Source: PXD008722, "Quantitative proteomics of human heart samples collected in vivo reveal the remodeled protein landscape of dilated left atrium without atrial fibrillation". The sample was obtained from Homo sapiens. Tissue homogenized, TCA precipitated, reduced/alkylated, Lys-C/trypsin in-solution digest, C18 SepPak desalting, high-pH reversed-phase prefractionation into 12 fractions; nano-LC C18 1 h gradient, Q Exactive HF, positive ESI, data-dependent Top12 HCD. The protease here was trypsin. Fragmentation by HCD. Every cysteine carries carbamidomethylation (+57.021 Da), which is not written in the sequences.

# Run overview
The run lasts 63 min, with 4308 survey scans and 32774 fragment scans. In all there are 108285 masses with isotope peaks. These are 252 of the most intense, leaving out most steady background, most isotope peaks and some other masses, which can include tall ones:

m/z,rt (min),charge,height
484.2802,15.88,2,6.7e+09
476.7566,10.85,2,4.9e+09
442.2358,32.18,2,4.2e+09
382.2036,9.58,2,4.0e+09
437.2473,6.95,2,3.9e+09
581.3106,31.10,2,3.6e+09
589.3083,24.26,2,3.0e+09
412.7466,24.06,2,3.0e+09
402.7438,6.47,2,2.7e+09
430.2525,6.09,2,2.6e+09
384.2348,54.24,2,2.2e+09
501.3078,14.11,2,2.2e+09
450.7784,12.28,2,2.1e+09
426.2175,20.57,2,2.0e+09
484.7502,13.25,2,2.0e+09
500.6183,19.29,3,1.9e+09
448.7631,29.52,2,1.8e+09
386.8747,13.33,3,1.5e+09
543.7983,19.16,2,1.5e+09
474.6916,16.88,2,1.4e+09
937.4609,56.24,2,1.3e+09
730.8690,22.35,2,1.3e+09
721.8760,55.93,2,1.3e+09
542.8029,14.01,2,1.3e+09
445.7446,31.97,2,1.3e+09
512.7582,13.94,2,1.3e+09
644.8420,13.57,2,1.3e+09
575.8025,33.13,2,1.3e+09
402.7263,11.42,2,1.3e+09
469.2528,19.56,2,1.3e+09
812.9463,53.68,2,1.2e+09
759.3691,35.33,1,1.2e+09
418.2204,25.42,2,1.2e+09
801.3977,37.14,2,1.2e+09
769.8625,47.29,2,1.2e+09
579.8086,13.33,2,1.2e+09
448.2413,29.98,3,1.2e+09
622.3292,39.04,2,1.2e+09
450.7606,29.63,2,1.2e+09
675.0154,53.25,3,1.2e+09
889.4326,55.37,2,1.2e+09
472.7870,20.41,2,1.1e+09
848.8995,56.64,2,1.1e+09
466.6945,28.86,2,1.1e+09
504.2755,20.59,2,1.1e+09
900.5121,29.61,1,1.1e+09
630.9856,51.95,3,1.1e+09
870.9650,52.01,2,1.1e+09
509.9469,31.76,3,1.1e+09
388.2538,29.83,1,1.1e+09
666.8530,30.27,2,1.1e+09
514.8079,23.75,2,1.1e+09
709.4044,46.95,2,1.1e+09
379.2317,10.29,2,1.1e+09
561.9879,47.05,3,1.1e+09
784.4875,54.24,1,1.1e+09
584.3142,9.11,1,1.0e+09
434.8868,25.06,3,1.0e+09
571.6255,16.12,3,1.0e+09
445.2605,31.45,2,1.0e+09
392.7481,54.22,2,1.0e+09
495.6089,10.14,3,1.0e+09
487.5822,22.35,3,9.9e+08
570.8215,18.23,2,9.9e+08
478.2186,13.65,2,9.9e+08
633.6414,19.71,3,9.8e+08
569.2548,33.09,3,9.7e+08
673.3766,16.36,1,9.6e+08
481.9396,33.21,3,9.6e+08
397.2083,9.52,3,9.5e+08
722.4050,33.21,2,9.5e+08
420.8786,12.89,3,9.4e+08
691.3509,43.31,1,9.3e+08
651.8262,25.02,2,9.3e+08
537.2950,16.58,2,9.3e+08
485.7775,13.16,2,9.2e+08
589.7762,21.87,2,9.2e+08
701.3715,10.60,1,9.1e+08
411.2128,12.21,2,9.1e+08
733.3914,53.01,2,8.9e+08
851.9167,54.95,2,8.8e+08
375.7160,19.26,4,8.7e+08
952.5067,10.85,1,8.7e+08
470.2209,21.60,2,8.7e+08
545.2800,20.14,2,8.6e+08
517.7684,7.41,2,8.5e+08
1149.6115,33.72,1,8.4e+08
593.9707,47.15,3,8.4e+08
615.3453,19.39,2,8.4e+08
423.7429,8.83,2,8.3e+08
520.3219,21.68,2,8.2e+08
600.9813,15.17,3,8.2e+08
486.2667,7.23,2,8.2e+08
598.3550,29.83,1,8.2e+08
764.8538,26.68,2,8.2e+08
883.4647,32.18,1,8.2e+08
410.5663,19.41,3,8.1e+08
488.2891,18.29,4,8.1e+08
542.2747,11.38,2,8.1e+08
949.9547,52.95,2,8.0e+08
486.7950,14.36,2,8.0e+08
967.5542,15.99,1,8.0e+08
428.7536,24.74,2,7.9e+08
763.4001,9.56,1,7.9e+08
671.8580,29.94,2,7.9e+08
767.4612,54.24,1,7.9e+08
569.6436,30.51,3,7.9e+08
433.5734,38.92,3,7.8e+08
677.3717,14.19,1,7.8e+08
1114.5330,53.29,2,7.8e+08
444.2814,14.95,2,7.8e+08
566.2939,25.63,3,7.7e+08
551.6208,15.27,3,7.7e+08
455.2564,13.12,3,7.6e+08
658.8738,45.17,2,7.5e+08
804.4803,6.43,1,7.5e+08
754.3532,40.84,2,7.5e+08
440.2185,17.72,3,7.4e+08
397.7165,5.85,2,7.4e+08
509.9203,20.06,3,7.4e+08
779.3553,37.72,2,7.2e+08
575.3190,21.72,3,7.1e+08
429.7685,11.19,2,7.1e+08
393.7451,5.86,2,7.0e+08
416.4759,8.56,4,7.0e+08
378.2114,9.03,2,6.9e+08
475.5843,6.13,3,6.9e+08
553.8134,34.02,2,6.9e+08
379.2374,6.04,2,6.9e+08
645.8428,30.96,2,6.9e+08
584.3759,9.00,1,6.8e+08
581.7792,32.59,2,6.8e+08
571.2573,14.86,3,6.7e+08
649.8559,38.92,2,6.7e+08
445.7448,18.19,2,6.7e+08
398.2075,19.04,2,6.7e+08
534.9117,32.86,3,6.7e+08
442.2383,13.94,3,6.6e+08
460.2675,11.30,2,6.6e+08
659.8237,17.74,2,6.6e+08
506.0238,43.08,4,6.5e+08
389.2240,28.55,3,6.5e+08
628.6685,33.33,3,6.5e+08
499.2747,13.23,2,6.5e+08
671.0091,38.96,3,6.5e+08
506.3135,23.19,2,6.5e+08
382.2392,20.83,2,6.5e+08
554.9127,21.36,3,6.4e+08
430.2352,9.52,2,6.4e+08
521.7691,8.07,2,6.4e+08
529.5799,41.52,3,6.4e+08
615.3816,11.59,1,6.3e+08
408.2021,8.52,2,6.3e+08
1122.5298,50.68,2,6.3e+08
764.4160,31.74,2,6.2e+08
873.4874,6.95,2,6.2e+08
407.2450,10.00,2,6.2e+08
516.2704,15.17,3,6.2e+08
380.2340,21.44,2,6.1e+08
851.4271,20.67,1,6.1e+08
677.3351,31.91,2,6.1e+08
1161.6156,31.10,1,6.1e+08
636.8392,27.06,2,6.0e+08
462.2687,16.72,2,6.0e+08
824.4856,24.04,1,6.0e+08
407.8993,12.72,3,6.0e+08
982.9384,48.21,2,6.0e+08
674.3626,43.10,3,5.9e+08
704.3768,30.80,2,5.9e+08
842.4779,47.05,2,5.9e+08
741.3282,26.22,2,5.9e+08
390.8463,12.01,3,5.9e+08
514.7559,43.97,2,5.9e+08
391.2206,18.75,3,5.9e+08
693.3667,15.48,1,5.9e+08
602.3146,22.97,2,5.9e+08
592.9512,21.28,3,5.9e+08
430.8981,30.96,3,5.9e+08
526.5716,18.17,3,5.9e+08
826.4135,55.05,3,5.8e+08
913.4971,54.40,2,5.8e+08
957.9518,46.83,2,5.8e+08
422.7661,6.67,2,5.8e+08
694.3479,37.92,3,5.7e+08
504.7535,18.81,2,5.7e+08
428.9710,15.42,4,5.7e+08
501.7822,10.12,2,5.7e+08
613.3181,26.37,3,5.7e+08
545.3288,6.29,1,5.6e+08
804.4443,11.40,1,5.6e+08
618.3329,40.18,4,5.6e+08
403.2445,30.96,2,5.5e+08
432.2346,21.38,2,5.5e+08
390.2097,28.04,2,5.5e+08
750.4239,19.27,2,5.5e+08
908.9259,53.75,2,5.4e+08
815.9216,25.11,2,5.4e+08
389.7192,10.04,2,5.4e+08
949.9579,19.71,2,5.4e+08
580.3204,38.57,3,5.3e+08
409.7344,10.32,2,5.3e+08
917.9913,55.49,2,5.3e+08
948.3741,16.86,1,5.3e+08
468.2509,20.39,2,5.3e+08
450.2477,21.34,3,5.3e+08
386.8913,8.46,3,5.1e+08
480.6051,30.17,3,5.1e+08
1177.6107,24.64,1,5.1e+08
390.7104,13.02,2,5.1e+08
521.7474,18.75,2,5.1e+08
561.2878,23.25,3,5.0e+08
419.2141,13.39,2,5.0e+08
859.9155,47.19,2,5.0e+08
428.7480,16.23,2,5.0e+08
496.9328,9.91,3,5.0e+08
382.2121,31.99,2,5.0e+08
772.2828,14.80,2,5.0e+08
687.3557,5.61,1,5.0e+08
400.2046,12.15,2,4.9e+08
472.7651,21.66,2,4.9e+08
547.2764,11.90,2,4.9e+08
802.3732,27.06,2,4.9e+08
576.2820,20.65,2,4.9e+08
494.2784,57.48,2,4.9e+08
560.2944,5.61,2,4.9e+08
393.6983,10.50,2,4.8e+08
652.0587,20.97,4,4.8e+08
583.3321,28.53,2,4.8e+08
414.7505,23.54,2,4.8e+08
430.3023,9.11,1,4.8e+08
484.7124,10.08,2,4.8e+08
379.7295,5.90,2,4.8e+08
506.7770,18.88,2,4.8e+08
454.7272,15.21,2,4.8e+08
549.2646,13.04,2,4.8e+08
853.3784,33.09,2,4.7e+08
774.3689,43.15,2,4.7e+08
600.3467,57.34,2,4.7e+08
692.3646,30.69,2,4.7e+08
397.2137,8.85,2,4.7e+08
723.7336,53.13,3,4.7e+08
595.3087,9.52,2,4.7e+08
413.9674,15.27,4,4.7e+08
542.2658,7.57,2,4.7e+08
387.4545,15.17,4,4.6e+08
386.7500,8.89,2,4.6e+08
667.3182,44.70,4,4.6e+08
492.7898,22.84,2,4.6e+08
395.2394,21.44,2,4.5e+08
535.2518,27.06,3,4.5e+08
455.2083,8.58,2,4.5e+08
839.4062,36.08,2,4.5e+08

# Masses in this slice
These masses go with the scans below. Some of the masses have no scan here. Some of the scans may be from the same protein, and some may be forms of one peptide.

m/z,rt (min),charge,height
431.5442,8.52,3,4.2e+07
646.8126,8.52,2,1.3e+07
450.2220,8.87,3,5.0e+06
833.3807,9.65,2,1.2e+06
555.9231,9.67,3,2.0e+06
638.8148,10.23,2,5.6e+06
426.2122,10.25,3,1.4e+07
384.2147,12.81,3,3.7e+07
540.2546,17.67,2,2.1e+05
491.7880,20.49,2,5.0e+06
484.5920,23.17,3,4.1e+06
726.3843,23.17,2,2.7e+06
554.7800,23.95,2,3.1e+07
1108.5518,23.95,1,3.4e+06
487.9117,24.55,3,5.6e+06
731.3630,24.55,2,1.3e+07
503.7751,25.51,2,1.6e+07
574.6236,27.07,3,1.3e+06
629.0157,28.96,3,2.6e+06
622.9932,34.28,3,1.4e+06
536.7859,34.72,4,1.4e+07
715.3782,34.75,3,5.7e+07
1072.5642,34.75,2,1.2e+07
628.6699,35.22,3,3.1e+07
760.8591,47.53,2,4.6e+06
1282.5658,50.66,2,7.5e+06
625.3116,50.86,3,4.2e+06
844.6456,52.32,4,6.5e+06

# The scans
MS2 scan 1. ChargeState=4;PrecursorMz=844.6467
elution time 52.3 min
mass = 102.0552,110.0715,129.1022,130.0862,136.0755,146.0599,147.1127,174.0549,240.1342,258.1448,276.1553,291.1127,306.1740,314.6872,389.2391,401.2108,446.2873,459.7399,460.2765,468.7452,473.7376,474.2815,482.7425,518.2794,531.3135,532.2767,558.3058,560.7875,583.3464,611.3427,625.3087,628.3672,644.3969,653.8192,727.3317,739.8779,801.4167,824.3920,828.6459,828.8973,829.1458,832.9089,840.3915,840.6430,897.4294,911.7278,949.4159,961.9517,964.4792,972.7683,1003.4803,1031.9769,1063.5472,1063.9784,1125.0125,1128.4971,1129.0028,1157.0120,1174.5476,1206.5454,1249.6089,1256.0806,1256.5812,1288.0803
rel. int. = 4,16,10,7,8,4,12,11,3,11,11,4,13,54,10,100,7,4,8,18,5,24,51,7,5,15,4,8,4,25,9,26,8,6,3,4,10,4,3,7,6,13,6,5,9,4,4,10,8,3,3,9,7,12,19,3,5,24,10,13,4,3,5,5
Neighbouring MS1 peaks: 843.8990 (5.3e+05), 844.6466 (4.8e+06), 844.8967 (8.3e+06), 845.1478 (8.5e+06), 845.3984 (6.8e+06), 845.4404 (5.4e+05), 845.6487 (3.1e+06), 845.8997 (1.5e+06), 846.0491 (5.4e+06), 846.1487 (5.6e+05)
Annotation:
102.06 → Imm-E
110.07 → Imm-H
129.10 → y1-H2O
130.09 → y1-NH3
136.08 → Imm-Y
147.11 → y1
258.14 → y2-H2O
276.16 → y2
306.17 → b5++
389.24 → y3
401.21 → b6++
446.29 → a4
460.28 → y4
473.74 → b7-H2O++
474.28 → b4
482.74 → b7++
531.31 → y5
532.28 → b8++
558.31 → y10++
560.79 → b9++
583.35 → a5
611.34 → b5
625.31 → b10++
644.40 → y6
653.82 → b11++
727.33 → b12++
739.88 → y13++
801.42 → b6
824.39 → y15-NH3++
828.65 → precursor-CH4SO++++
828.90 → precursor-CH4SO++++ 13C
829.15 → precursor-CH4SO++++ 13C2
832.91 → y15++
840.39 → precursor-NH3++++
840.64 → precursor-NH3++++ 13C
897.43 → y16++
949.42 → b16++
961.95 → y17++
964.48 → b7
972.77 → b25+++
1031.98 → y19-CH4SO++
1063.55 → b8
1063.98 → y19++
1125.01 → y21-CH4SO++
1128.50 → y20++
1129.00 → y20++ 13C
1157.01 → y21++
1174.55 → y22-CH4SO++
1206.55 → y22++
1249.61 → b10
1256.08 → y23-CH4SO++
1256.58 → y23-CH4SO++ 13C
1288.08 → y23++
ID: RAFVHW(+3.99)YVGEGM(+15.99)EEGEFSEAREDLAALEK
Probability: 90%
Protein: Tubulin alpha-3C chain (TUBA3C, P0DPH7) (or a close relative)

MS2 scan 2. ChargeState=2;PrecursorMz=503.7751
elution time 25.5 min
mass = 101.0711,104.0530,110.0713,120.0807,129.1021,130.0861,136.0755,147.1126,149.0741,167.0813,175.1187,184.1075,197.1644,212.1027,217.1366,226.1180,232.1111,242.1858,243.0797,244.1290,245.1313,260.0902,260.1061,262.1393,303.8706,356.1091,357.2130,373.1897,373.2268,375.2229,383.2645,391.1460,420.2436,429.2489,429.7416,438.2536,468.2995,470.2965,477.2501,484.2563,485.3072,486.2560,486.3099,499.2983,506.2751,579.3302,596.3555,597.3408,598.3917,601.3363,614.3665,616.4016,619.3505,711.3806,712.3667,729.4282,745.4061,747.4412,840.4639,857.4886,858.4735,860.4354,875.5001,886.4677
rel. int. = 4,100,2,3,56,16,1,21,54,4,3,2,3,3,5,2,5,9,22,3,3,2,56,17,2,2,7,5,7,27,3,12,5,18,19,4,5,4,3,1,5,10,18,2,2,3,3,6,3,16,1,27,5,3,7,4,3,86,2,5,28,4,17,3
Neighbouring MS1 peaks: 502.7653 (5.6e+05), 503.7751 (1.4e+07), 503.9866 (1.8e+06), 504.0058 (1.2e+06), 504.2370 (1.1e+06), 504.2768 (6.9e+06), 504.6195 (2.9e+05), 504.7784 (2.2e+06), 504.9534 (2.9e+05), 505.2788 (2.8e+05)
Annotation:
101.07 → Imm-Q
104.05 → Imm-M
129.10 → y1-H2O
130.09 → y1-NH3
147.11 → y1
217.14 → int(ML-CO)
232.11 → a2
242.19 → int(LK)
243.08 → b2-NH3
244.13 → y2-H2O
245.13 → int(ML)
260.11 → b2
262.14 → y2
357.21 → y3-H2O
373.19 → int(QML)
373.23 → int(MLK)
375.22 → y3
391.15 → b3
429.25 → y7-H2O++
429.74 → y7-NH3++
438.25 → y7++
470.30 → int(LKLD)
485.31 → y4-H2O
486.31 → int(MLKL)
598.39 → y5-H2O
616.40 → y5
729.43 → y6-H2O
745.41 → b6
747.44 → y6
857.49 → y7-H2O
858.47 → y7-NH3
860.44 → b7
875.50 → y7
ID: MQMLKLDK
Probability: 99%
Protein: Tropomyosin alpha-1 chain (TPM1, P09493) (or a close relative)

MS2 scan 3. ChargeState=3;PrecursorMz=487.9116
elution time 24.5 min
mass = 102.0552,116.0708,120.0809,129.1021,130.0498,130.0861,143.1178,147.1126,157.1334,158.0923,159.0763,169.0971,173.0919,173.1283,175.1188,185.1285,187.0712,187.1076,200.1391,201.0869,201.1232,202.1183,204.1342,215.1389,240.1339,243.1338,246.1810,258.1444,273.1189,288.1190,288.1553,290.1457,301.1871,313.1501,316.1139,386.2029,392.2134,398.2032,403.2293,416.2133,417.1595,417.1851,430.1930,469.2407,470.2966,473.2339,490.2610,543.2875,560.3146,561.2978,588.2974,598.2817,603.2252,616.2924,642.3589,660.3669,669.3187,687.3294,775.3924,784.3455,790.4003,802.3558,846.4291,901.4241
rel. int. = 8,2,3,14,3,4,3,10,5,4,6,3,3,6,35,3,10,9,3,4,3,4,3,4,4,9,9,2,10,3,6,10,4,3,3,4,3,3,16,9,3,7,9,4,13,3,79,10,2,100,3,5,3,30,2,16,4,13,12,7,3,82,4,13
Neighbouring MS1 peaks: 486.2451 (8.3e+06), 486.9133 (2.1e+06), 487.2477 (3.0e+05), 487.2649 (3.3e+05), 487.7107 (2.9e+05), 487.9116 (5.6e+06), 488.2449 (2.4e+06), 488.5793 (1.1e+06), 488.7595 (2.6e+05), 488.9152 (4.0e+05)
Annotation:
102.06 → Imm-E
158.09 → y1-NH3
159.08 → int(AS)
173.09 → int(AT)
173.13 → int(SL-CO)
175.12 → y1
187.07 → int(DA)
200.14 → b2
201.09 → int(AE)
201.12 → int(SL)
202.12 → y3++
240.13 → int(VAS-H2O)
258.14 → int(VAS)
273.12 → y2-NH3
288.12 → int(ATD)
290.15 → y2
301.19 → b3
316.11 → int(DAE)
386.20 → y3-NH3
398.20 → b4-H2O
403.23 → y3
416.21 → b4
417.16 → int(TDAE)
469.24 → b5-H2O
473.23 → y4-NH3
490.26 → y4
543.29 → y5-H2O
561.30 → y5
588.30 → a6
598.28 → b6-H2O
616.29 → b6
642.36 → y6-H2O
660.37 → y6
669.32 → b7-H2O
687.33 → b7
775.39 → y7
784.35 → b8-H2O
802.36 → b8
846.43 → y8
901.42 → b9
ID: KATDAEADVASLN(+0.98)R
Probability: 99%
Protein: Tropomyosin alpha-1 chain (TPM1, P09493) (or a close relative)

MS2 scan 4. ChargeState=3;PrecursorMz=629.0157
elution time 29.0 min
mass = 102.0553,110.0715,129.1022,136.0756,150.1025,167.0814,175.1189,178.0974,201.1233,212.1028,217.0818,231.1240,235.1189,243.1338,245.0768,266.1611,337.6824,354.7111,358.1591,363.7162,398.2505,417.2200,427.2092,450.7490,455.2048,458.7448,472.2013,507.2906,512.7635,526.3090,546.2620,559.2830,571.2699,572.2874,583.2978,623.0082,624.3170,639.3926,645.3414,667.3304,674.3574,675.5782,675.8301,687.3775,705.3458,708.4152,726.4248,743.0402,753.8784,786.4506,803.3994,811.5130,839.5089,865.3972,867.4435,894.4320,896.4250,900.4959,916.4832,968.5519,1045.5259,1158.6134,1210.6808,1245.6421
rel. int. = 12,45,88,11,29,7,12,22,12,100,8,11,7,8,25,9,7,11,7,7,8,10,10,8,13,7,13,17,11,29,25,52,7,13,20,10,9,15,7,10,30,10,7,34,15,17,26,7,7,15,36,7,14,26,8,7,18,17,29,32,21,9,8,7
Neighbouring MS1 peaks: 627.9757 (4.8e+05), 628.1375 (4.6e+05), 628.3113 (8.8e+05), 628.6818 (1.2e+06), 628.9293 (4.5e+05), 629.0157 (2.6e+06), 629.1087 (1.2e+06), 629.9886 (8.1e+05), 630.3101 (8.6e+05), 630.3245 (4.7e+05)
Annotation:
102.06 → Imm-E
175.12 → y1
337.68 → y5++
354.71 → b7-H2O++
363.72 → b7++
398.25 → b4
417.22 → y3
458.74 → y7++
526.31 → b5
546.26 → y4
623.01 → precursor-NH3+++
639.39 → b6
674.36 → y5
708.42 → b7-H2O
726.42 → b7
803.40 → y6
811.51 → a8
839.51 → b8
916.48 → y7
968.55 → b9
1045.53 → y8
1158.61 → y9
1210.68 → b11
1245.64 → y10
ID: RAVAQLSLELEKEQNR isolated at M+1
Probability: 99%
Protein: Coiled-coil domain-containing protein 127 (CCDC127, Q96BQ5)

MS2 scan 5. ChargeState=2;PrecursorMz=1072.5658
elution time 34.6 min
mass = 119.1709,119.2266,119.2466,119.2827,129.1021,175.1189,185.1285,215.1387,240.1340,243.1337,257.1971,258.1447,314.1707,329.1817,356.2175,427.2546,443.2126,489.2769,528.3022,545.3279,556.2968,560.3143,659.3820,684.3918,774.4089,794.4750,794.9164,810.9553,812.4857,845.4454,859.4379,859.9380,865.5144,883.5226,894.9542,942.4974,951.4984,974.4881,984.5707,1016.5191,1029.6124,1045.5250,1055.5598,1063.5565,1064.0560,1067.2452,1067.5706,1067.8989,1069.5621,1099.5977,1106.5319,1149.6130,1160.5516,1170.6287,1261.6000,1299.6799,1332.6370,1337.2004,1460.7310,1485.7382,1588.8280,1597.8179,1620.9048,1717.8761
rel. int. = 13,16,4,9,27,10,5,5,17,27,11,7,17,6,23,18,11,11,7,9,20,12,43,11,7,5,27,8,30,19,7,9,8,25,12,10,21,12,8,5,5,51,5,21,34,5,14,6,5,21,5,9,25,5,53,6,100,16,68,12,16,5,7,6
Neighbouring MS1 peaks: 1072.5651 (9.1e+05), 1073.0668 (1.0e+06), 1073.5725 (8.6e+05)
Annotation:
175.12 → y1
185.13 → int(LA)
215.14 → a2
240.13 → int(EK-H2O)
243.13 → b2
257.20 → int(KK)
258.14 → int(EK)
314.17 → int(ELA)
329.18 → int(AEK)
356.22 → b3
427.25 → b4
443.21 → int(ELAE)
489.28 → y4
528.30 → a5
556.30 → b5
560.31 → y5
659.38 → y6
684.39 → b6
774.41 → y7
794.48 → b7-H2O
794.92 → y15++
812.49 → b7
845.45 → y8
859.44 → y16++
859.94 → y16++ 13C
865.51 → b8-H2O
883.52 → b8
894.95 → y17++
942.50 → y18-H2O++
951.50 → y18++
974.49 → y9
984.57 → b9
1045.53 → y10
1063.56 → precursor-H2O++
1064.06 → precursor-NH3++
1099.60 → b10
1160.55 → y11
1170.63 → b11
1261.60 → y12
1299.68 → b12
1332.64 → y13
1460.73 → y14
1485.74 → b14
1588.83 → y15
1717.88 → y16
ID: LELAEKKATDAEADVASLNR
Probability: 99%
Protein: Tropomyosin alpha-1 chain (TPM1, P09493)

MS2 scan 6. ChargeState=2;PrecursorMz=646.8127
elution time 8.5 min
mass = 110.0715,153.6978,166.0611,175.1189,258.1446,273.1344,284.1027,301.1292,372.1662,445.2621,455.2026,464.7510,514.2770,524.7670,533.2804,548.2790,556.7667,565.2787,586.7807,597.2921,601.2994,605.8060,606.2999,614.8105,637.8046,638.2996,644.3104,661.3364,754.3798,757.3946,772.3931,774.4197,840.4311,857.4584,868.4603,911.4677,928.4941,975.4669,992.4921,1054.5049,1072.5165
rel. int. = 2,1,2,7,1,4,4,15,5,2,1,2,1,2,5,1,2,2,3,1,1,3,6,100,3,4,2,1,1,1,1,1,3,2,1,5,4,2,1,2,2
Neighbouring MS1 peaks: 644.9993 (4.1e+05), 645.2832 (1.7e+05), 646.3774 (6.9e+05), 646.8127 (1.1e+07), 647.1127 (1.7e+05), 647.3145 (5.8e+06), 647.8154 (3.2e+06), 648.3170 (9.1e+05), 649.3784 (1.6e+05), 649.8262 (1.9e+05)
Annotation:
110.07 → Imm-H
175.12 → y1
273.13 → a2
301.13 → b2
372.17 → b3
445.26 → y3
455.20 → b4-CH4SO
533.28 → y9-CH4SO++
556.77 → y9-NH3++
565.28 → y9++
614.81 → precursor-CH4SO++
637.80 → precursor-H2O++
638.30 → precursor-NH3++
644.31 → y5-NH3
661.34 → y5
757.39 → y6-NH3
774.42 → y6
857.46 → y7-CH4SO
928.49 → y8-CH4SO
975.47 → y8-NH3
992.49 → y8
1054.50 → b9-CH4SO
ID: YHAM(+15.99)ISENRR
Probability: 99%
Protein: Coiled-coil domain-containing protein 127 (CCDC127, Q96BQ5)

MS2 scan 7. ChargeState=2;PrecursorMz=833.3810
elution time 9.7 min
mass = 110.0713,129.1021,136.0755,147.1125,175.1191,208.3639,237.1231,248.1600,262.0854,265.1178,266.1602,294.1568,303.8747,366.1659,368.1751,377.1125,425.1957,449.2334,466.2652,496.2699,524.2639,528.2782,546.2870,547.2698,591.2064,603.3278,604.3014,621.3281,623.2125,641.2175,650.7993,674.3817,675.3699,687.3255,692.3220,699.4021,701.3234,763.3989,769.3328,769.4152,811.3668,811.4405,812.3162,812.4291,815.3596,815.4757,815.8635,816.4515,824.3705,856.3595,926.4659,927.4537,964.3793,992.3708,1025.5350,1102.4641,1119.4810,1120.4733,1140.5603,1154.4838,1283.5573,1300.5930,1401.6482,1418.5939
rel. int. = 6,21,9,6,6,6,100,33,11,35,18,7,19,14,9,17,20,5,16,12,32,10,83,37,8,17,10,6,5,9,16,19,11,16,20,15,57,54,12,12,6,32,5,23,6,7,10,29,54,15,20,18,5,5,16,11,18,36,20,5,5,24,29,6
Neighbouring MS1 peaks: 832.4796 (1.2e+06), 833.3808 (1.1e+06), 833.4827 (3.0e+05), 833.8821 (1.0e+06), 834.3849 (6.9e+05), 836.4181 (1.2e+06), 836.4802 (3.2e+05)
Annotation:
110.07 → Imm-H
129.10 → y1-H2O
136.08 → Imm-Y
147.11 → y1
237.12 → a2
248.16 → y2
262.09 → int(TC)
265.12 → b2
266.16 → int(HK)
366.17 → b3
377.11 → int(TCN(+0.98))
449.23 → y4
528.28 → y5-H2O
546.29 → y5
623.21 → b5-H2O
641.22 → b5
650.80 → y11++
674.38 → y6
692.32 → y12-H2O++
701.32 → y12++
811.44 → y7
824.37 → precursor-H2O++
926.47 → y8
964.38 → a8
992.37 → b8
1025.54 → y9
1102.46 → b9-H2O
1120.47 → b9
1140.56 → y10
1283.56 → y11-NH3
1300.59 → y11
1401.65 → y12
1418.59 → b12
ID: TYTCN(+0.98)VDHKPSNTK
Probability: 99%
Protein: Immunoglobulin heavy constant gamma 2 (IGHG2, P01859) (or a close relative)

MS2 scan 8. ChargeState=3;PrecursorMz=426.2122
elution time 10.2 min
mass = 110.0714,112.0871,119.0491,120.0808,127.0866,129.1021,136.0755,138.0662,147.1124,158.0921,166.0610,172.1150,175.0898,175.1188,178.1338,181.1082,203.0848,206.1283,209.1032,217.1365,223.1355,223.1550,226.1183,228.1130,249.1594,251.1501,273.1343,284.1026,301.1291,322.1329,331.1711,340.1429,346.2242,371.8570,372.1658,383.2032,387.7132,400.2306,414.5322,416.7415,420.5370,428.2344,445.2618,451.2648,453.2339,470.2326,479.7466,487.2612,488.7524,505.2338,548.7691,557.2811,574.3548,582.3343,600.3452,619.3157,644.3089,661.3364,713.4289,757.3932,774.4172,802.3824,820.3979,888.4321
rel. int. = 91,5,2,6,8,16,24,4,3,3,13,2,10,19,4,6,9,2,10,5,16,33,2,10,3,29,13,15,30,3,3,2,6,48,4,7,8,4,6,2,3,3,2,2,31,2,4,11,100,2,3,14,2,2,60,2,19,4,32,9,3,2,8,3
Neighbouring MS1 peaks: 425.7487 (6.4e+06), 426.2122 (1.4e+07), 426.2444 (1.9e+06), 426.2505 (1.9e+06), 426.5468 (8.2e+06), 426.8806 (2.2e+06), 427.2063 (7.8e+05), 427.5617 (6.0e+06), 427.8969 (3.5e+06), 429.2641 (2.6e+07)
Compared with scan 6, this peptide measures about 16.00 Da lighter. Recurring here: that scan's b2, b3, y1, y3, y5 and y6. Shifted by that mass, divided by the ion's charge: that scan's y9++ to 557.28.
Annotation:
110.07 → Imm-H
112.09 → Imm-R-NH3
136.08 → Imm-Y
158.09 → y1-NH3
175.09 → int(AM-CO)
175.12 → y1
181.11 → int(HA-CO)
203.08 → int(AM)
209.10 → int(HA)
223.14 → y3++
273.13 → a2
301.13 → b2
331.17 → y5++
340.14 → int(HAM)
371.86 → y9+++
372.17 → b3
387.71 → y6++
420.54 → precursor-NH3+++
428.23 → y3-NH3
445.26 → y3
453.23 → y7++
479.75 → y8-H2O++
488.75 → y8++
548.77 → y9-NH3++
557.28 → y9++
644.31 → y5-NH3
661.34 → y5
757.39 → y6-NH3
774.42 → y6
888.43 → y7-NH3
ID: YHAMISENRR
Probability: 99%
Protein: Coiled-coil domain-containing protein 127 (CCDC127, Q96BQ5)

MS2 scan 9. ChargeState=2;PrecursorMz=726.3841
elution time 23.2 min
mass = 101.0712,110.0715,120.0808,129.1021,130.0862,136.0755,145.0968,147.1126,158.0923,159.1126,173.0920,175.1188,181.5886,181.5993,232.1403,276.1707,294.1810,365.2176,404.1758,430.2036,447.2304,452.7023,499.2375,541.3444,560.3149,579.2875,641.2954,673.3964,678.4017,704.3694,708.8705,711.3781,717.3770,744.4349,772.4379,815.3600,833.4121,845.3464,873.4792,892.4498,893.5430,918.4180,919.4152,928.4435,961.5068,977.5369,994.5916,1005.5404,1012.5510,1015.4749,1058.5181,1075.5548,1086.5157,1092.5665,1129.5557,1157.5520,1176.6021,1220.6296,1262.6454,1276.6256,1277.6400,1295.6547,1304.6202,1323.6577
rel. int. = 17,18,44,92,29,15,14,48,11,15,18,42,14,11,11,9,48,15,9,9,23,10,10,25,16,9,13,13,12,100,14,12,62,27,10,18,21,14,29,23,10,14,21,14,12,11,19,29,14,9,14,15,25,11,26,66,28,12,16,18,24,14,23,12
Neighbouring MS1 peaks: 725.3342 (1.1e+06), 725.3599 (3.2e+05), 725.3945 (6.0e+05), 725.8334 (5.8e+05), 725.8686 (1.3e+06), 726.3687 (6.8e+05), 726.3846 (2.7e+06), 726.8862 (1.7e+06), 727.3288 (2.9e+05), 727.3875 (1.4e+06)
Annotation:
101.07 → Imm-Q
136.08 → Imm-Y
145.10 → a2
158.09 → y1-NH3
173.09 → b2
175.12 → y1
232.14 → y2
430.20 → y4-NH3
447.23 → y4
560.31 → y5
579.29 → b5
673.40 → y6
717.38 → precursor-H2O++
744.43 → y7
873.48 → y8
892.45 → b8
977.54 → a9
1005.54 → b9
1012.55 → y9-NH3
1092.57 → b10
1220.63 → b11
1262.65 → y11-NH3
1277.64 → b12
ID: TASYREALISQGR
Probability: 99%
Protein: Coiled-coil domain-containing protein 127 (CCDC127, Q96BQ5)

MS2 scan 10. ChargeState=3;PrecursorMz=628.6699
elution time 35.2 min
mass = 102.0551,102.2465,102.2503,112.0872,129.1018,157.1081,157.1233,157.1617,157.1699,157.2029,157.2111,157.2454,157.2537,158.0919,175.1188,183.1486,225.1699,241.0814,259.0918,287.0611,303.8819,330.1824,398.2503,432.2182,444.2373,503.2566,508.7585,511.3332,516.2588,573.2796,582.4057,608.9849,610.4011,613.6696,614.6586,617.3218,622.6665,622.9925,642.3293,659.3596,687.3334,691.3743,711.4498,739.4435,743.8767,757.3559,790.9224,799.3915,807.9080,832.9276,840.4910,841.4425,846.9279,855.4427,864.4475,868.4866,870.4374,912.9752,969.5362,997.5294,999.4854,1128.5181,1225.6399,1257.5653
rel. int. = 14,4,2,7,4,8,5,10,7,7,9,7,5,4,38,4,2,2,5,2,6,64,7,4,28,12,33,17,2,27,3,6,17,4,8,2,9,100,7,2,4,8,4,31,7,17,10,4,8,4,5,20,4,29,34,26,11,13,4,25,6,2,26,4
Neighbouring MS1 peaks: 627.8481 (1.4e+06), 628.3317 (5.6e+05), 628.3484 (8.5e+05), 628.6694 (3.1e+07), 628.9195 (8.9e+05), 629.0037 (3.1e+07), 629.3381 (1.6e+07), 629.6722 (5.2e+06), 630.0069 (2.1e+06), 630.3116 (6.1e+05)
Annotation:
102.06 → Imm-E
112.09 → Imm-R-NH3
157.11 → y1-H2O
158.09 → y1-NH3
175.12 → y1
241.08 → int(EE-H2O)
259.09 → int(EE)
330.18 → y5++
398.25 → b3
432.22 → y3
444.24 → y7++
503.26 → y4
508.76 → y8++
511.33 → b4
573.28 → y9++
582.41 → a5
610.40 → b5
622.67 → precursor-H2O+++
622.99 → precursor-NH3+++
642.33 → y5-NH3
659.36 → y5
687.33 → y11++
691.37 → b11++
711.45 → a6
739.44 → b6
743.88 → y12++
757.36 → y6-NH3
790.92 → b13++
799.39 → y13-NH3++
807.91 → y13++
840.49 → a7
846.93 → b14-NH3++
855.44 → b14++
864.45 → y14++
868.49 → b7
870.44 → y7-NH3
969.54 → a8
997.53 → b8
999.49 → y8-NH3
1128.52 → y9-NH3
1225.64 → b10
1257.57 → y10-NH3
ID: RIQLVEEELDRAQER
Probability: 99%
Protein: Tropomyosin alpha-1 chain (TPM1, P09493) (or a close relative)

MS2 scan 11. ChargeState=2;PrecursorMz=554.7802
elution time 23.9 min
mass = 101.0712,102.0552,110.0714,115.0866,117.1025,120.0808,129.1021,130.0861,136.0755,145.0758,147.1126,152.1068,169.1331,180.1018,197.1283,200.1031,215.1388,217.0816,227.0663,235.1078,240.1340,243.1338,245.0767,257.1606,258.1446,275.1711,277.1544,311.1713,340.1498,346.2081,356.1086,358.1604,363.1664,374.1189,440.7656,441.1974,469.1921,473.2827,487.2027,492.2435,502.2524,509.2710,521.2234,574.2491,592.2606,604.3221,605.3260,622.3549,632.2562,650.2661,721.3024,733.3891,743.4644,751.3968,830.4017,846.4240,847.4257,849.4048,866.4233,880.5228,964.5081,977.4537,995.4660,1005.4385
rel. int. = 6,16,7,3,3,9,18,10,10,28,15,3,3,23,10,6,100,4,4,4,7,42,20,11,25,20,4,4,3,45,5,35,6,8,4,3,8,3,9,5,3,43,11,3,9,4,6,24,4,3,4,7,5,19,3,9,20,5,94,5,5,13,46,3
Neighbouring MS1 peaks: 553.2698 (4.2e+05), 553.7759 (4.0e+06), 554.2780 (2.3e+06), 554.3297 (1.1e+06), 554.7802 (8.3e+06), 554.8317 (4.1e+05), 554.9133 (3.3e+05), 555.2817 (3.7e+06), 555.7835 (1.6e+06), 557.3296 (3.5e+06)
Annotation:
101.07 → Imm-Q
102.06 → Imm-E
129.10 → y1-H2O
130.09 → y1-NH3
136.08 → Imm-Y
147.11 → y1
200.10 → int(AQ)
215.14 → a2
217.08 → int(ED-CO)
227.07 → int(ED-H2O)
235.11 → int(YA)
243.13 → b2
245.08 → int(ED)
257.16 → y2-H2O
258.14 → y2-NH3
275.17 → y2
277.15 → int(LY)
340.15 → b3-H2O
346.21 → y3
356.11 → int(EDE-H2O)
358.16 → b3
363.17 → int(YAQ)
374.12 → int(EDE)
469.19 → b4-H2O
487.20 → b4
492.24 → y4-NH3
509.27 → y4
521.22 → int(DELY)
605.33 → y5-NH3
622.35 → y5
733.39 → y6-H2O
751.40 → y6
849.40 → y7-NH3
866.42 → y7
977.45 → y8-H2O
995.47 → y8
ID: LEDELYAQK
Probability: 99%
Protein: Tropomyosin alpha-1 chain (TPM1, P09493) (or a close relative)

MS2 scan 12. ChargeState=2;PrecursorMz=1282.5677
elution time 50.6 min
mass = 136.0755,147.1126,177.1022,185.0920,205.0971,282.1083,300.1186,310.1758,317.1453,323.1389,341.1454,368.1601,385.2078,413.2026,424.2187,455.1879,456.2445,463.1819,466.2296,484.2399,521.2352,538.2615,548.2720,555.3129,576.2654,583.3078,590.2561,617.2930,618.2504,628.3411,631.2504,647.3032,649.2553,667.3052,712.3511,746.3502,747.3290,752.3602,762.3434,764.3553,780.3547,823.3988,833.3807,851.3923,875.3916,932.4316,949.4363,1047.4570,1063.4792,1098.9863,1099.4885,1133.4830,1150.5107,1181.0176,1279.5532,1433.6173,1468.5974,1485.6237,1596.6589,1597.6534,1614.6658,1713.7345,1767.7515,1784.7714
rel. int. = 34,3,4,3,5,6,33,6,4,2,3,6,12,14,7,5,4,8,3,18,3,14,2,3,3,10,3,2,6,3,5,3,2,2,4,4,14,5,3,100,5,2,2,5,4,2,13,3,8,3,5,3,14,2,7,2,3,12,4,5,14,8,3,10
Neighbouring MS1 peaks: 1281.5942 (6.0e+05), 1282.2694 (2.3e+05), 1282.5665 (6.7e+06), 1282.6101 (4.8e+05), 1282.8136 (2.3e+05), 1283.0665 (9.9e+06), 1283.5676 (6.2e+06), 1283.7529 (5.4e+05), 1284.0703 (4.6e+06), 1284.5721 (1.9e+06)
Annotation:
136.08 → Imm-Y
147.11 → y1
177.10 → a2
185.09 → int(PS)
205.10 → b2
282.11 → int(PSD-H2O)
300.12 → int(PSD)
310.18 → y2
341.15 → int(PEN)
368.16 → b3
413.20 → int(PSDI)
424.22 → y3
455.19 → int(PENN)
463.18 → int(YPSD)
521.24 → y4-NH3
538.26 → y4
618.25 → int(PENNY)
649.26 → b6-H2O
667.31 → y5
746.35 → y6-H2O
747.33 → y6-NH3
752.36 → a7
762.34 → b7-H2O
764.36 → y6
780.35 → b7
875.39 → y7-NH3
949.44 → y8
1063.48 → y9
1098.99 → y19++
1099.49 → y19++ 13C
1133.48 → y10-NH3
1150.51 → y10
1279.55 → y11
1767.75 → y15-NH3
1784.77 → y15
ID: GFYPSDISVEW(+3.99)ESNGQPENNYK
Probability: 55%
Protein: Immunoglobulin heavy constant gamma 2 (IGHG2, P01859), if the peptide is right

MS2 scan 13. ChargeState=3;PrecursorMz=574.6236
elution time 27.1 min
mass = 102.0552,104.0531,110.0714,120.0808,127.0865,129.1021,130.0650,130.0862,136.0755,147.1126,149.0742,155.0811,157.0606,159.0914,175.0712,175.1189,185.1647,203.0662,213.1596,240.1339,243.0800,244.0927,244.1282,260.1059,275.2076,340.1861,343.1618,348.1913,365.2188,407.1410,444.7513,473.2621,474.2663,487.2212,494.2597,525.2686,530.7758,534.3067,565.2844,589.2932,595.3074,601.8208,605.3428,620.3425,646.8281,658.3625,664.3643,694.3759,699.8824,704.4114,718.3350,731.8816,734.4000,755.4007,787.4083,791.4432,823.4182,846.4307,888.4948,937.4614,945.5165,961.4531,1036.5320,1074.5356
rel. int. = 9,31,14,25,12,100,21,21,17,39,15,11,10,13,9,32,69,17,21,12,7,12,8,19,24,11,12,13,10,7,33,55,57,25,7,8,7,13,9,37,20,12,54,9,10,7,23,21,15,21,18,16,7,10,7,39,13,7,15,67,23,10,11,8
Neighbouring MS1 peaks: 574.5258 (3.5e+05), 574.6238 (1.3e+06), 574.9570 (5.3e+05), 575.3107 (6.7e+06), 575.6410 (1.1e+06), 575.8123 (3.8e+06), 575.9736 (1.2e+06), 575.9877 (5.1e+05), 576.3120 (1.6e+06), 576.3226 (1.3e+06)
Annotation:
102.06 → Imm-E
104.05 → Imm-M
175.12 → y1
243.08 → b2-NH3
260.11 → b2
407.14 → b3
474.27 → y4
589.29 → y5
601.82 → y10++
658.36 → y11++
699.88 → y12-CH4SO++
718.34 → y6
731.88 → y12++
846.43 → y7
961.45 → y8
1074.54 → y9
ID: MQM(+15.99)LKLDKEN(+0.98)AIDR
Probability: 50%
Other possibilities: MQM(+15.99)LKLDKEN(+0.98)ALDR (prob. 50%)
Protein: Tropomyosin alpha-1 chain (TPM1, P09493) (or a close relative)

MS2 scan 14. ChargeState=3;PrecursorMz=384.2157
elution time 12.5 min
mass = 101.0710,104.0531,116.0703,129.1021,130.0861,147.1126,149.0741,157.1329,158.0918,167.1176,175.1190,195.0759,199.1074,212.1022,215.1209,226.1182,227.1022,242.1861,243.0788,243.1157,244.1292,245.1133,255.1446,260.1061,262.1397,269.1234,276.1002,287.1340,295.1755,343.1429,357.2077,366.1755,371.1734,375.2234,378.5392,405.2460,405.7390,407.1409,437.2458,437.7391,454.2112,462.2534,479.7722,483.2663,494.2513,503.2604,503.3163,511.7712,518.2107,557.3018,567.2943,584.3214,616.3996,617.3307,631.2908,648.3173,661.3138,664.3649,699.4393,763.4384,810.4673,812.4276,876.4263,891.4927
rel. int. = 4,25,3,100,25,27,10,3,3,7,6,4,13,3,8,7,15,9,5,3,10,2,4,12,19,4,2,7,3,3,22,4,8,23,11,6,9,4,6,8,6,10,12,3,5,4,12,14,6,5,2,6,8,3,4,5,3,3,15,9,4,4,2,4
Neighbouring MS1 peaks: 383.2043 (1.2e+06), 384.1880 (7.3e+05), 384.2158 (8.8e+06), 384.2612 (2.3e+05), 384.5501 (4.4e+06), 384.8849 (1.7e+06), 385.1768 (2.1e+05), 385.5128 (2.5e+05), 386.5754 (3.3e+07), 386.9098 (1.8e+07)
Compared with scan 2, this peptide measures about 144.09 Da heavier. Shared peaks include scan 2's y1, y2, y3 and y5.
Annotation:
101.07 → Imm-Q
104.05 → Imm-M
129.10 → y1-H2O
130.09 → y1-NH3
147.11 → y1
242.19 → int(LK)
243.12 → b2-NH3
244.13 → y2-H2O
245.11 → y2-NH3
260.11 → int(MQ)
262.14 → y2
276.10 → int(QM(+15.99))
357.21 → y3-H2O
371.17 → b3-NH3
375.22 → y3
378.54 → precursor-NH3+++
407.14 → int(MQM(+15.99))
437.25 → y7-H2O++
437.74 → y7-NH3++
479.77 → y8-CH4SO++
494.25 → b8-NH3++
503.26 → y8-NH3++
503.32 → y4
511.77 → y8++
518.21 → b4-NH3
584.32 → b5-CH4SO
616.40 → y5
631.29 → b5-NH3
648.32 → b5
699.44 → y6-CH4SO
763.44 → y6
891.49 → y7
ID: KMQM(+15.99)LKLDK
Probability: 99%
Protein: Tropomyosin alpha-1 chain (TPM1, P09493) (or a close relative)

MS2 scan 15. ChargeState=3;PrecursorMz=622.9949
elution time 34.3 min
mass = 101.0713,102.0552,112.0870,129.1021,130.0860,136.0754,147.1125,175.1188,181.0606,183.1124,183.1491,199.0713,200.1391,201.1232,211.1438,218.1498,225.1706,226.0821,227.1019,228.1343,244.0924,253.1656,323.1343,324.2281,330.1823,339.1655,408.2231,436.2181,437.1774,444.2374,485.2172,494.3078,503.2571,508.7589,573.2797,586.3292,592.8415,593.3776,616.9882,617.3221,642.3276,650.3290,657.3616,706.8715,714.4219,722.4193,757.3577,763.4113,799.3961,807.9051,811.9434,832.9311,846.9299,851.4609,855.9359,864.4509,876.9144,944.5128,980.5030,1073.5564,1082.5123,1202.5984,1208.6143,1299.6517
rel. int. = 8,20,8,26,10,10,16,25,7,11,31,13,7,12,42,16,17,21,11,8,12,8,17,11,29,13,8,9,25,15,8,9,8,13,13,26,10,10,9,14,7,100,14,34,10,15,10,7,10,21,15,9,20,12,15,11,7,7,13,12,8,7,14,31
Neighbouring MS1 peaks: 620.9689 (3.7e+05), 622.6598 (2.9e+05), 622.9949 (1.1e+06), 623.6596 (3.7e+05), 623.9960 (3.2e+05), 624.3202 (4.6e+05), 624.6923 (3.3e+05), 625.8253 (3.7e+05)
Annotation: nothing assigned
ID: unassigned

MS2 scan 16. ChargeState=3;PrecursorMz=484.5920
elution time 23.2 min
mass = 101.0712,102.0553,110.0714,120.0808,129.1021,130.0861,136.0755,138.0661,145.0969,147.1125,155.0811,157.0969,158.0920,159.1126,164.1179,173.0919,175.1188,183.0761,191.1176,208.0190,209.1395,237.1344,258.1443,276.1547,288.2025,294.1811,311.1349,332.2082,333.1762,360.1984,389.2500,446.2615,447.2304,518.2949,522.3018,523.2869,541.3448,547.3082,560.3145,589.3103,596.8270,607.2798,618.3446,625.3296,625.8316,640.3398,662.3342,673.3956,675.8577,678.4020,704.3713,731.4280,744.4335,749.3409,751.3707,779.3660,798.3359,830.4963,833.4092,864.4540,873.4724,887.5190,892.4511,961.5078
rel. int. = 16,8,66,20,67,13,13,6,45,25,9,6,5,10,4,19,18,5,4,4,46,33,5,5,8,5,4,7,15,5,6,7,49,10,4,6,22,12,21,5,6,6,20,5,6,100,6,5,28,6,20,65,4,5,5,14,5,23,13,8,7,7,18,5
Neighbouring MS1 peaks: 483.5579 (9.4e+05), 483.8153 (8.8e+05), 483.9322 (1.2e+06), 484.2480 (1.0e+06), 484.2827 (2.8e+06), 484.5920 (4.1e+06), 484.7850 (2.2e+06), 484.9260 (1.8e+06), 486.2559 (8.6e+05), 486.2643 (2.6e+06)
The same neutral mass as scan 9, at another charge and at about the same time. Shared peaks include that scan's b2, b8, y1, y4, y5, y6, y7 and y8.
Annotation:
101.07 → Imm-Q
102.06 → Imm-E
136.08 → Imm-Y
145.10 → a2
155.08 → b2-H2O
158.09 → y1-NH3
173.09 → b2
175.12 → y1
360.20 → y3
447.23 → y4
560.31 → y5
596.83 → y10++
640.34 → y11++
673.40 → y6
675.86 → y12++
744.43 → y7
751.37 → a7
779.37 → b7
864.45 → a8
873.47 → y8
892.45 → b8
ID: TASYREALISQGR
Probability: 99%
Protein: Coiled-coil domain-containing protein 127 (CCDC127, Q96BQ5)
Probable co-eluting peptide: HVLATLGEK (2+), giving y1 147.11, b2 237.13, y2 276.15, y3 333.18, y4 446.26, b5 522.30, y5 547.31, y6 618.34, y7 731.43, y8 830.50

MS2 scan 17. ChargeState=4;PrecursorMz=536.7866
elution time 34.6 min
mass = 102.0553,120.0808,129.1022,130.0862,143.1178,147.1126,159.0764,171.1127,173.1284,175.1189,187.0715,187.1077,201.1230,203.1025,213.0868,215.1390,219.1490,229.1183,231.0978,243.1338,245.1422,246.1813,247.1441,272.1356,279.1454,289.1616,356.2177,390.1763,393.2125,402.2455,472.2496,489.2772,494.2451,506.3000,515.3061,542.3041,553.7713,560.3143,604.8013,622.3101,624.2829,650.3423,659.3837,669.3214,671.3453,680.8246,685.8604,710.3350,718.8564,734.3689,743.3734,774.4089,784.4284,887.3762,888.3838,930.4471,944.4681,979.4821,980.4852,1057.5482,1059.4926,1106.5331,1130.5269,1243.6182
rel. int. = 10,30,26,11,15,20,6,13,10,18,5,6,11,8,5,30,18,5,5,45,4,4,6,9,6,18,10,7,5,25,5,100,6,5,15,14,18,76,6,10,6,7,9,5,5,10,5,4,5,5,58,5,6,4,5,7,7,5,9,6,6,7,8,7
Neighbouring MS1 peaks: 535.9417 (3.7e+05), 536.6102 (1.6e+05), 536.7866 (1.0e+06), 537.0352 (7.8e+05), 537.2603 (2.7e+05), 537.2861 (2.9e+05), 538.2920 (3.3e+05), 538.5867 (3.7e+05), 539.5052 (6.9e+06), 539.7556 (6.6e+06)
The same neutral mass as scan 5, at another charge and at about the same time. Recurring here: scan 5's b2, b3, y1, y4, y5, y6 and y7.
Annotation:
102.06 → Imm-E
143.12 → int(VA-CO)
159.08 → int(AS)
171.11 → int(VA)
173.13 → int(SL-CO)
175.12 → y1
187.07 → int(DA)
201.12 → int(SL)
215.14 → a2
243.13 → b2
245.14 → y4++
272.14 → y2-NH3
289.16 → y2
356.22 → b3
402.25 → y3
472.25 → y4-NH3
489.28 → y4
542.30 → y5-H2O
560.31 → y5
650.34 → b12++
659.38 → y6
685.86 → b13++
734.37 → b14-H2O++
743.37 → b14++
774.41 → y7
ID: LELAEKKATDAEADVASLNR
Probability: 99%
Protein: Tropomyosin alpha-1 chain (TPM1, P09493)

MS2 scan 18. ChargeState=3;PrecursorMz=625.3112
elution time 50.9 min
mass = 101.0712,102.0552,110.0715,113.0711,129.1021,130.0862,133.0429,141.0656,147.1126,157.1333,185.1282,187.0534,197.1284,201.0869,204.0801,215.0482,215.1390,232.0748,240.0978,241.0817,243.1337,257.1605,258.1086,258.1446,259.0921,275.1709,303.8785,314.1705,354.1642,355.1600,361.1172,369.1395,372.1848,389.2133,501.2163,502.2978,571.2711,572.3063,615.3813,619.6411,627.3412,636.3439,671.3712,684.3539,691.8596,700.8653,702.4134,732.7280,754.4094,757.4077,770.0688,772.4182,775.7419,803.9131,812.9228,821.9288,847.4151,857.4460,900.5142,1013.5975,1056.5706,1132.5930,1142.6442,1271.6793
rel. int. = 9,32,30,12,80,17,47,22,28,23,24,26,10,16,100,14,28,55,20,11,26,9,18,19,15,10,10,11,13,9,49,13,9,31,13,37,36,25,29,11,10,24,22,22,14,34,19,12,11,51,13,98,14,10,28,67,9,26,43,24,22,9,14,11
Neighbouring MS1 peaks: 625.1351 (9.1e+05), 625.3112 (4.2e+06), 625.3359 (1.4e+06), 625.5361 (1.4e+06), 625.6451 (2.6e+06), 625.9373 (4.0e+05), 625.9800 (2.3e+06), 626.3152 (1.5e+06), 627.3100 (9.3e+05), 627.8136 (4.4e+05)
Annotation:
102.06 → Imm-E
129.10 → y1-H2O
130.09 → y1-NH3
133.04 → a1
147.11 → y1
201.09 → int(AE)
204.08 → a2
215.14 → int(EL-CO)
232.07 → b2
241.08 → int(EE-H2O)
243.13 → int(EL)
259.09 → int(EE)
314.17 → int(AEL)
361.12 → b3
501.22 → int(ELEE)
572.31 → y5
619.64 → precursor-NH3+++
627.34 → y11-H2O++
636.34 → y11++
671.37 → y6
691.86 → y12-H2O++
700.87 → y12++
754.41 → y7-H2O
757.41 → y13++
772.42 → y7
812.92 → y14-H2O++
821.93 → y14++
857.45 → y15++
900.51 → y8
1013.60 → y9
1142.64 → y10
1271.68 → y11
ID: CAELEEELKTVTN(-17.03)NLK
Probability: 35%
Other possibilities: CAELEEELKTVTNN(-17.03)LK (prob. 35%)
Protein: Tropomyosin alpha-1 chain (TPM1, P09493), if the peptide is right

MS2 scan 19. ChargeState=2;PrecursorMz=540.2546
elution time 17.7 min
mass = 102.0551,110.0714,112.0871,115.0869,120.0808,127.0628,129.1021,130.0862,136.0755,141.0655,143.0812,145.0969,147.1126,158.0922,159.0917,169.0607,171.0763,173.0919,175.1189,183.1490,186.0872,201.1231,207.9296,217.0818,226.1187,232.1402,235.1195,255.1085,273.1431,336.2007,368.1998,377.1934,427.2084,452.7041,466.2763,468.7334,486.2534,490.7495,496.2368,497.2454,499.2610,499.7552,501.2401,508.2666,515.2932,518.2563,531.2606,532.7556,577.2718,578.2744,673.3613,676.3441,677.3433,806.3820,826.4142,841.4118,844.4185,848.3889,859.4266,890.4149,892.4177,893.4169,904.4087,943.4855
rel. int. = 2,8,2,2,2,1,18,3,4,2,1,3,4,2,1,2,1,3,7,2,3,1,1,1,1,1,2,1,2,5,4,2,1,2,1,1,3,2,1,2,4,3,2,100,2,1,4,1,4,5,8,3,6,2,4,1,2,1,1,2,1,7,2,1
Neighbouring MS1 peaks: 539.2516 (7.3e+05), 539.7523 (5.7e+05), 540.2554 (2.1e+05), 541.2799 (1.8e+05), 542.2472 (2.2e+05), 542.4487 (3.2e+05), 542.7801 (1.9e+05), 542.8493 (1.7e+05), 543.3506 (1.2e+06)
Annotation: nothing assigned
ID: none found

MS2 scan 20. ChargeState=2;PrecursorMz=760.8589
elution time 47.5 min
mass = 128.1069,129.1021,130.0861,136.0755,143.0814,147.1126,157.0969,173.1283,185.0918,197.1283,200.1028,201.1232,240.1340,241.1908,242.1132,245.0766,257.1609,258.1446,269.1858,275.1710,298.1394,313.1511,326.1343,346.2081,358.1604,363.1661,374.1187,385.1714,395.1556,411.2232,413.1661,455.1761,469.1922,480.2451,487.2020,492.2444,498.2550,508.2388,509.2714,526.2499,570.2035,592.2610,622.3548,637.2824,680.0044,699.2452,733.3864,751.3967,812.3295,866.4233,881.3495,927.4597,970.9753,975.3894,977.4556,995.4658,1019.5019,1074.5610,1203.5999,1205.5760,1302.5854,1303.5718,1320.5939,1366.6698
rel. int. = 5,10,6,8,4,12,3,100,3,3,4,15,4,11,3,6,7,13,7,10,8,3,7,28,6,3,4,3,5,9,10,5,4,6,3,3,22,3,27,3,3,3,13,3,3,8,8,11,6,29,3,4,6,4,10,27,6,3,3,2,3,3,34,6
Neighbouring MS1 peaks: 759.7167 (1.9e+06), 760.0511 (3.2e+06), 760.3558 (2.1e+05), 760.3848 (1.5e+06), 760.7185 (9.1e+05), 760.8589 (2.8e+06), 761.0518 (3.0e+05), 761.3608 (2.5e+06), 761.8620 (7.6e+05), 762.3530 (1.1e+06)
Relative to scan 11, this peptide measures about 412.16 Da heavier. Shared peaks include that scan's y1, y2, y3, y4, y5, y6, y7 and y8.
Annotation:
129.10 → y1-H2O
130.09 → y1-NH3
136.08 → Imm-Y
147.11 → y1
173.13 → a2
200.10 → int(AQ)
201.12 → b2
245.08 → int(ED)
257.16 → y2-H2O
258.14 → y2-NH3
275.17 → y2
298.14 → b3
326.13 → int(ID(-18.01)D)
346.21 → y3
358.16 → int(DLE)
363.17 → int(YAQ)
374.12 → int(EDE)
385.17 → a4
395.16 → b4-H2O
413.17 → b4
455.18 → int(D(-18.01)DLE)
487.20 → int(LEDE)
492.24 → y4-NH3
498.26 → a5
508.24 → b5-H2O
509.27 → y4
526.25 → b5
622.35 → y5
637.28 → b6-H2O
733.39 → y6-H2O
751.40 → y6
866.42 → y7
881.35 → b8-H2O
977.46 → y8-H2O
995.47 → y8
1205.58 → y10-H2O
1302.59 → y11-H2O
1303.57 → y11-NH3
1320.59 → y11
ID: SID(-18.01)DLEDELYAQK
Probability: 50%
Other possibilities: SIDD(-18.01)LEDELYAQK (prob. 40%)
Protein: Tropomyosin alpha-1 chain (TPM1, P09493)

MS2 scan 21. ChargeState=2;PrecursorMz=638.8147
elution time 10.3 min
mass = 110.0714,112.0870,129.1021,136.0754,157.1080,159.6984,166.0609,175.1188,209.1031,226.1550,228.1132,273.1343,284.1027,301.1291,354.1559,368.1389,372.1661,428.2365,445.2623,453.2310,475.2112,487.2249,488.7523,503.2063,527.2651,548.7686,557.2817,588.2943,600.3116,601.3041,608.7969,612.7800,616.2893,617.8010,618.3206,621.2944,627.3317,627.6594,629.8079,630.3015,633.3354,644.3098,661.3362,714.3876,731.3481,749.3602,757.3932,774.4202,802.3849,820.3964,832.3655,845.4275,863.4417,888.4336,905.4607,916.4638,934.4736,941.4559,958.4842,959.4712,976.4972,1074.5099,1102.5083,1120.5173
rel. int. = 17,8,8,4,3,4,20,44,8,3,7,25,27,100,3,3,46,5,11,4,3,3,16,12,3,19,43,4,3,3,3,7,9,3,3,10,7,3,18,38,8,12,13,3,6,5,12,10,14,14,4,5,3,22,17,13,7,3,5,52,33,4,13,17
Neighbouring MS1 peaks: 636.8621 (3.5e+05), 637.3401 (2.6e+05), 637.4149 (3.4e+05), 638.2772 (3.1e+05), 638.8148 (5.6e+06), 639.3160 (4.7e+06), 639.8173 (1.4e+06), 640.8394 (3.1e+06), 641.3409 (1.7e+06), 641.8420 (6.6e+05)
Same neutral mass as scan 8, in a different charge state and at about the same time. Shared peaks include scan 8's b3, y1, y3, y5, y6, y7++, y8++ and y9++.
Annotation:
110.07 → Imm-H
112.09 → Imm-R-NH3
136.08 → Imm-Y
157.11 → y1-H2O
175.12 → y1
209.10 → int(HA)
273.13 → a2
301.13 → b2
354.16 → b3-H2O
372.17 → b3
428.24 → y3-NH3
445.26 → y3
453.23 → y7++
475.21 → a4
487.22 → int(SENR)
488.75 → y8++
503.21 → b4
548.77 → y9-NH3++
557.28 → y9++
588.29 → a5
616.29 → b5
629.81 → precursor-H2O++
630.30 → precursor-NH3++
644.31 → y5-NH3
661.34 → y5
757.39 → y6-NH3
774.42 → y6
832.37 → b7
888.43 → y7-NH3
905.46 → y7
958.48 → y8-H2O
959.47 → y8-NH3
976.50 → y8
1074.51 → a9
1102.51 → b9
ID: YHAMISENRR
Probability: 99%
Protein: Coiled-coil domain-containing protein 127 (CCDC127, Q96BQ5)

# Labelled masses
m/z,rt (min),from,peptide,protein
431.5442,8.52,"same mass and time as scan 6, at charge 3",YHAM(+15.99)ISENRR,CCDC127
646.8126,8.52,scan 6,YHAM(+15.99)ISENRR,CCDC127
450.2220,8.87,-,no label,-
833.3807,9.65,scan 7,TYTCN(+0.98)VDHKPSNTK,IGHG2 (or a close relative)
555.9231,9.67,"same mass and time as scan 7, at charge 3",TYTCN(+0.98)VDHKPSNTK,IGHG2 (or a close relative)
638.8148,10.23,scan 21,YHAMISENRR,CCDC127
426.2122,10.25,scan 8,YHAMISENRR,CCDC127
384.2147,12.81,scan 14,KMQM(+15.99)LKLDK,TPM1 (or a close relative)
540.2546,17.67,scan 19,no label,-
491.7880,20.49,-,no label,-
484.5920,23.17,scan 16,TASYREALISQGR,CCDC127
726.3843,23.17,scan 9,TASYREALISQGR,CCDC127
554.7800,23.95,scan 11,LEDELYAQK,TPM1 (or a close relative)
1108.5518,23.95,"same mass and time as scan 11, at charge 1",LEDELYAQK,TPM1 (or a close relative)
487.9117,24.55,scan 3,KATDAEADVASLN(+0.98)R,TPM1 (or a close relative)
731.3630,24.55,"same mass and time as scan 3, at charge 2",KATDAEADVASLN(+0.98)R,TPM1 (or a close relative)
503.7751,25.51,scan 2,MQMLKLDK,TPM1 (or a close relative)
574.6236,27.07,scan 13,MQM(+15.99)LKLDKEN(+0.98)AIDR (I or L uncertain),TPM1 (or a close relative)
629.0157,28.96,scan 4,RAVAQLSLELEKEQNR isolated at M+1,CCDC127
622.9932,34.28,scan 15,no label,-
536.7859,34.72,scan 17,LELAEKKATDAEADVASLNR,TPM1
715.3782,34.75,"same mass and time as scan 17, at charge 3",LELAEKKATDAEADVASLNR,TPM1
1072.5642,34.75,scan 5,LELAEKKATDAEADVASLNR,TPM1
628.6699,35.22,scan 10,RIQLVEEELDRAQER,TPM1 (or a close relative)
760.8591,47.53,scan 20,SID(-18.01)DLEDELYAQK (site uncertain),TPM1
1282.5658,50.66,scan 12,GFYPSDISVEW(+3.99)ESNGQPENNYK (uncertain),"IGHG2, if the peptide is right"
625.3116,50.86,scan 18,CAELEEELKTVTN(-17.03)NLK (only a guess),"TPM1, if the peptide is right"
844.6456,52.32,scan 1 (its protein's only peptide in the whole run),RAFVHW(+3.99)YVGEGM(+15.99)EEGEFSEAREDLAALEK,TUBA3C (or a close relative) (rests on one peptide)

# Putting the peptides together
- Scans 2, 3, 5, 10, 11, 13, 14, 17 and 20: 8 peptides of Tropomyosin alpha-1 chain (TPM1, P09493). These scans cover residues 7-21, 71-105 and 252-264 of its 284 residues. 6 of the peptides could also come from a close relative. Scan 18 may belong here too.
- Scans 4, 6, 8, 9, 16 and 21: 3 peptides of Coiled-coil domain-containing protein 127 (CCDC127, Q96BQ5). These scans cover residues 74-111 of its 260 residues.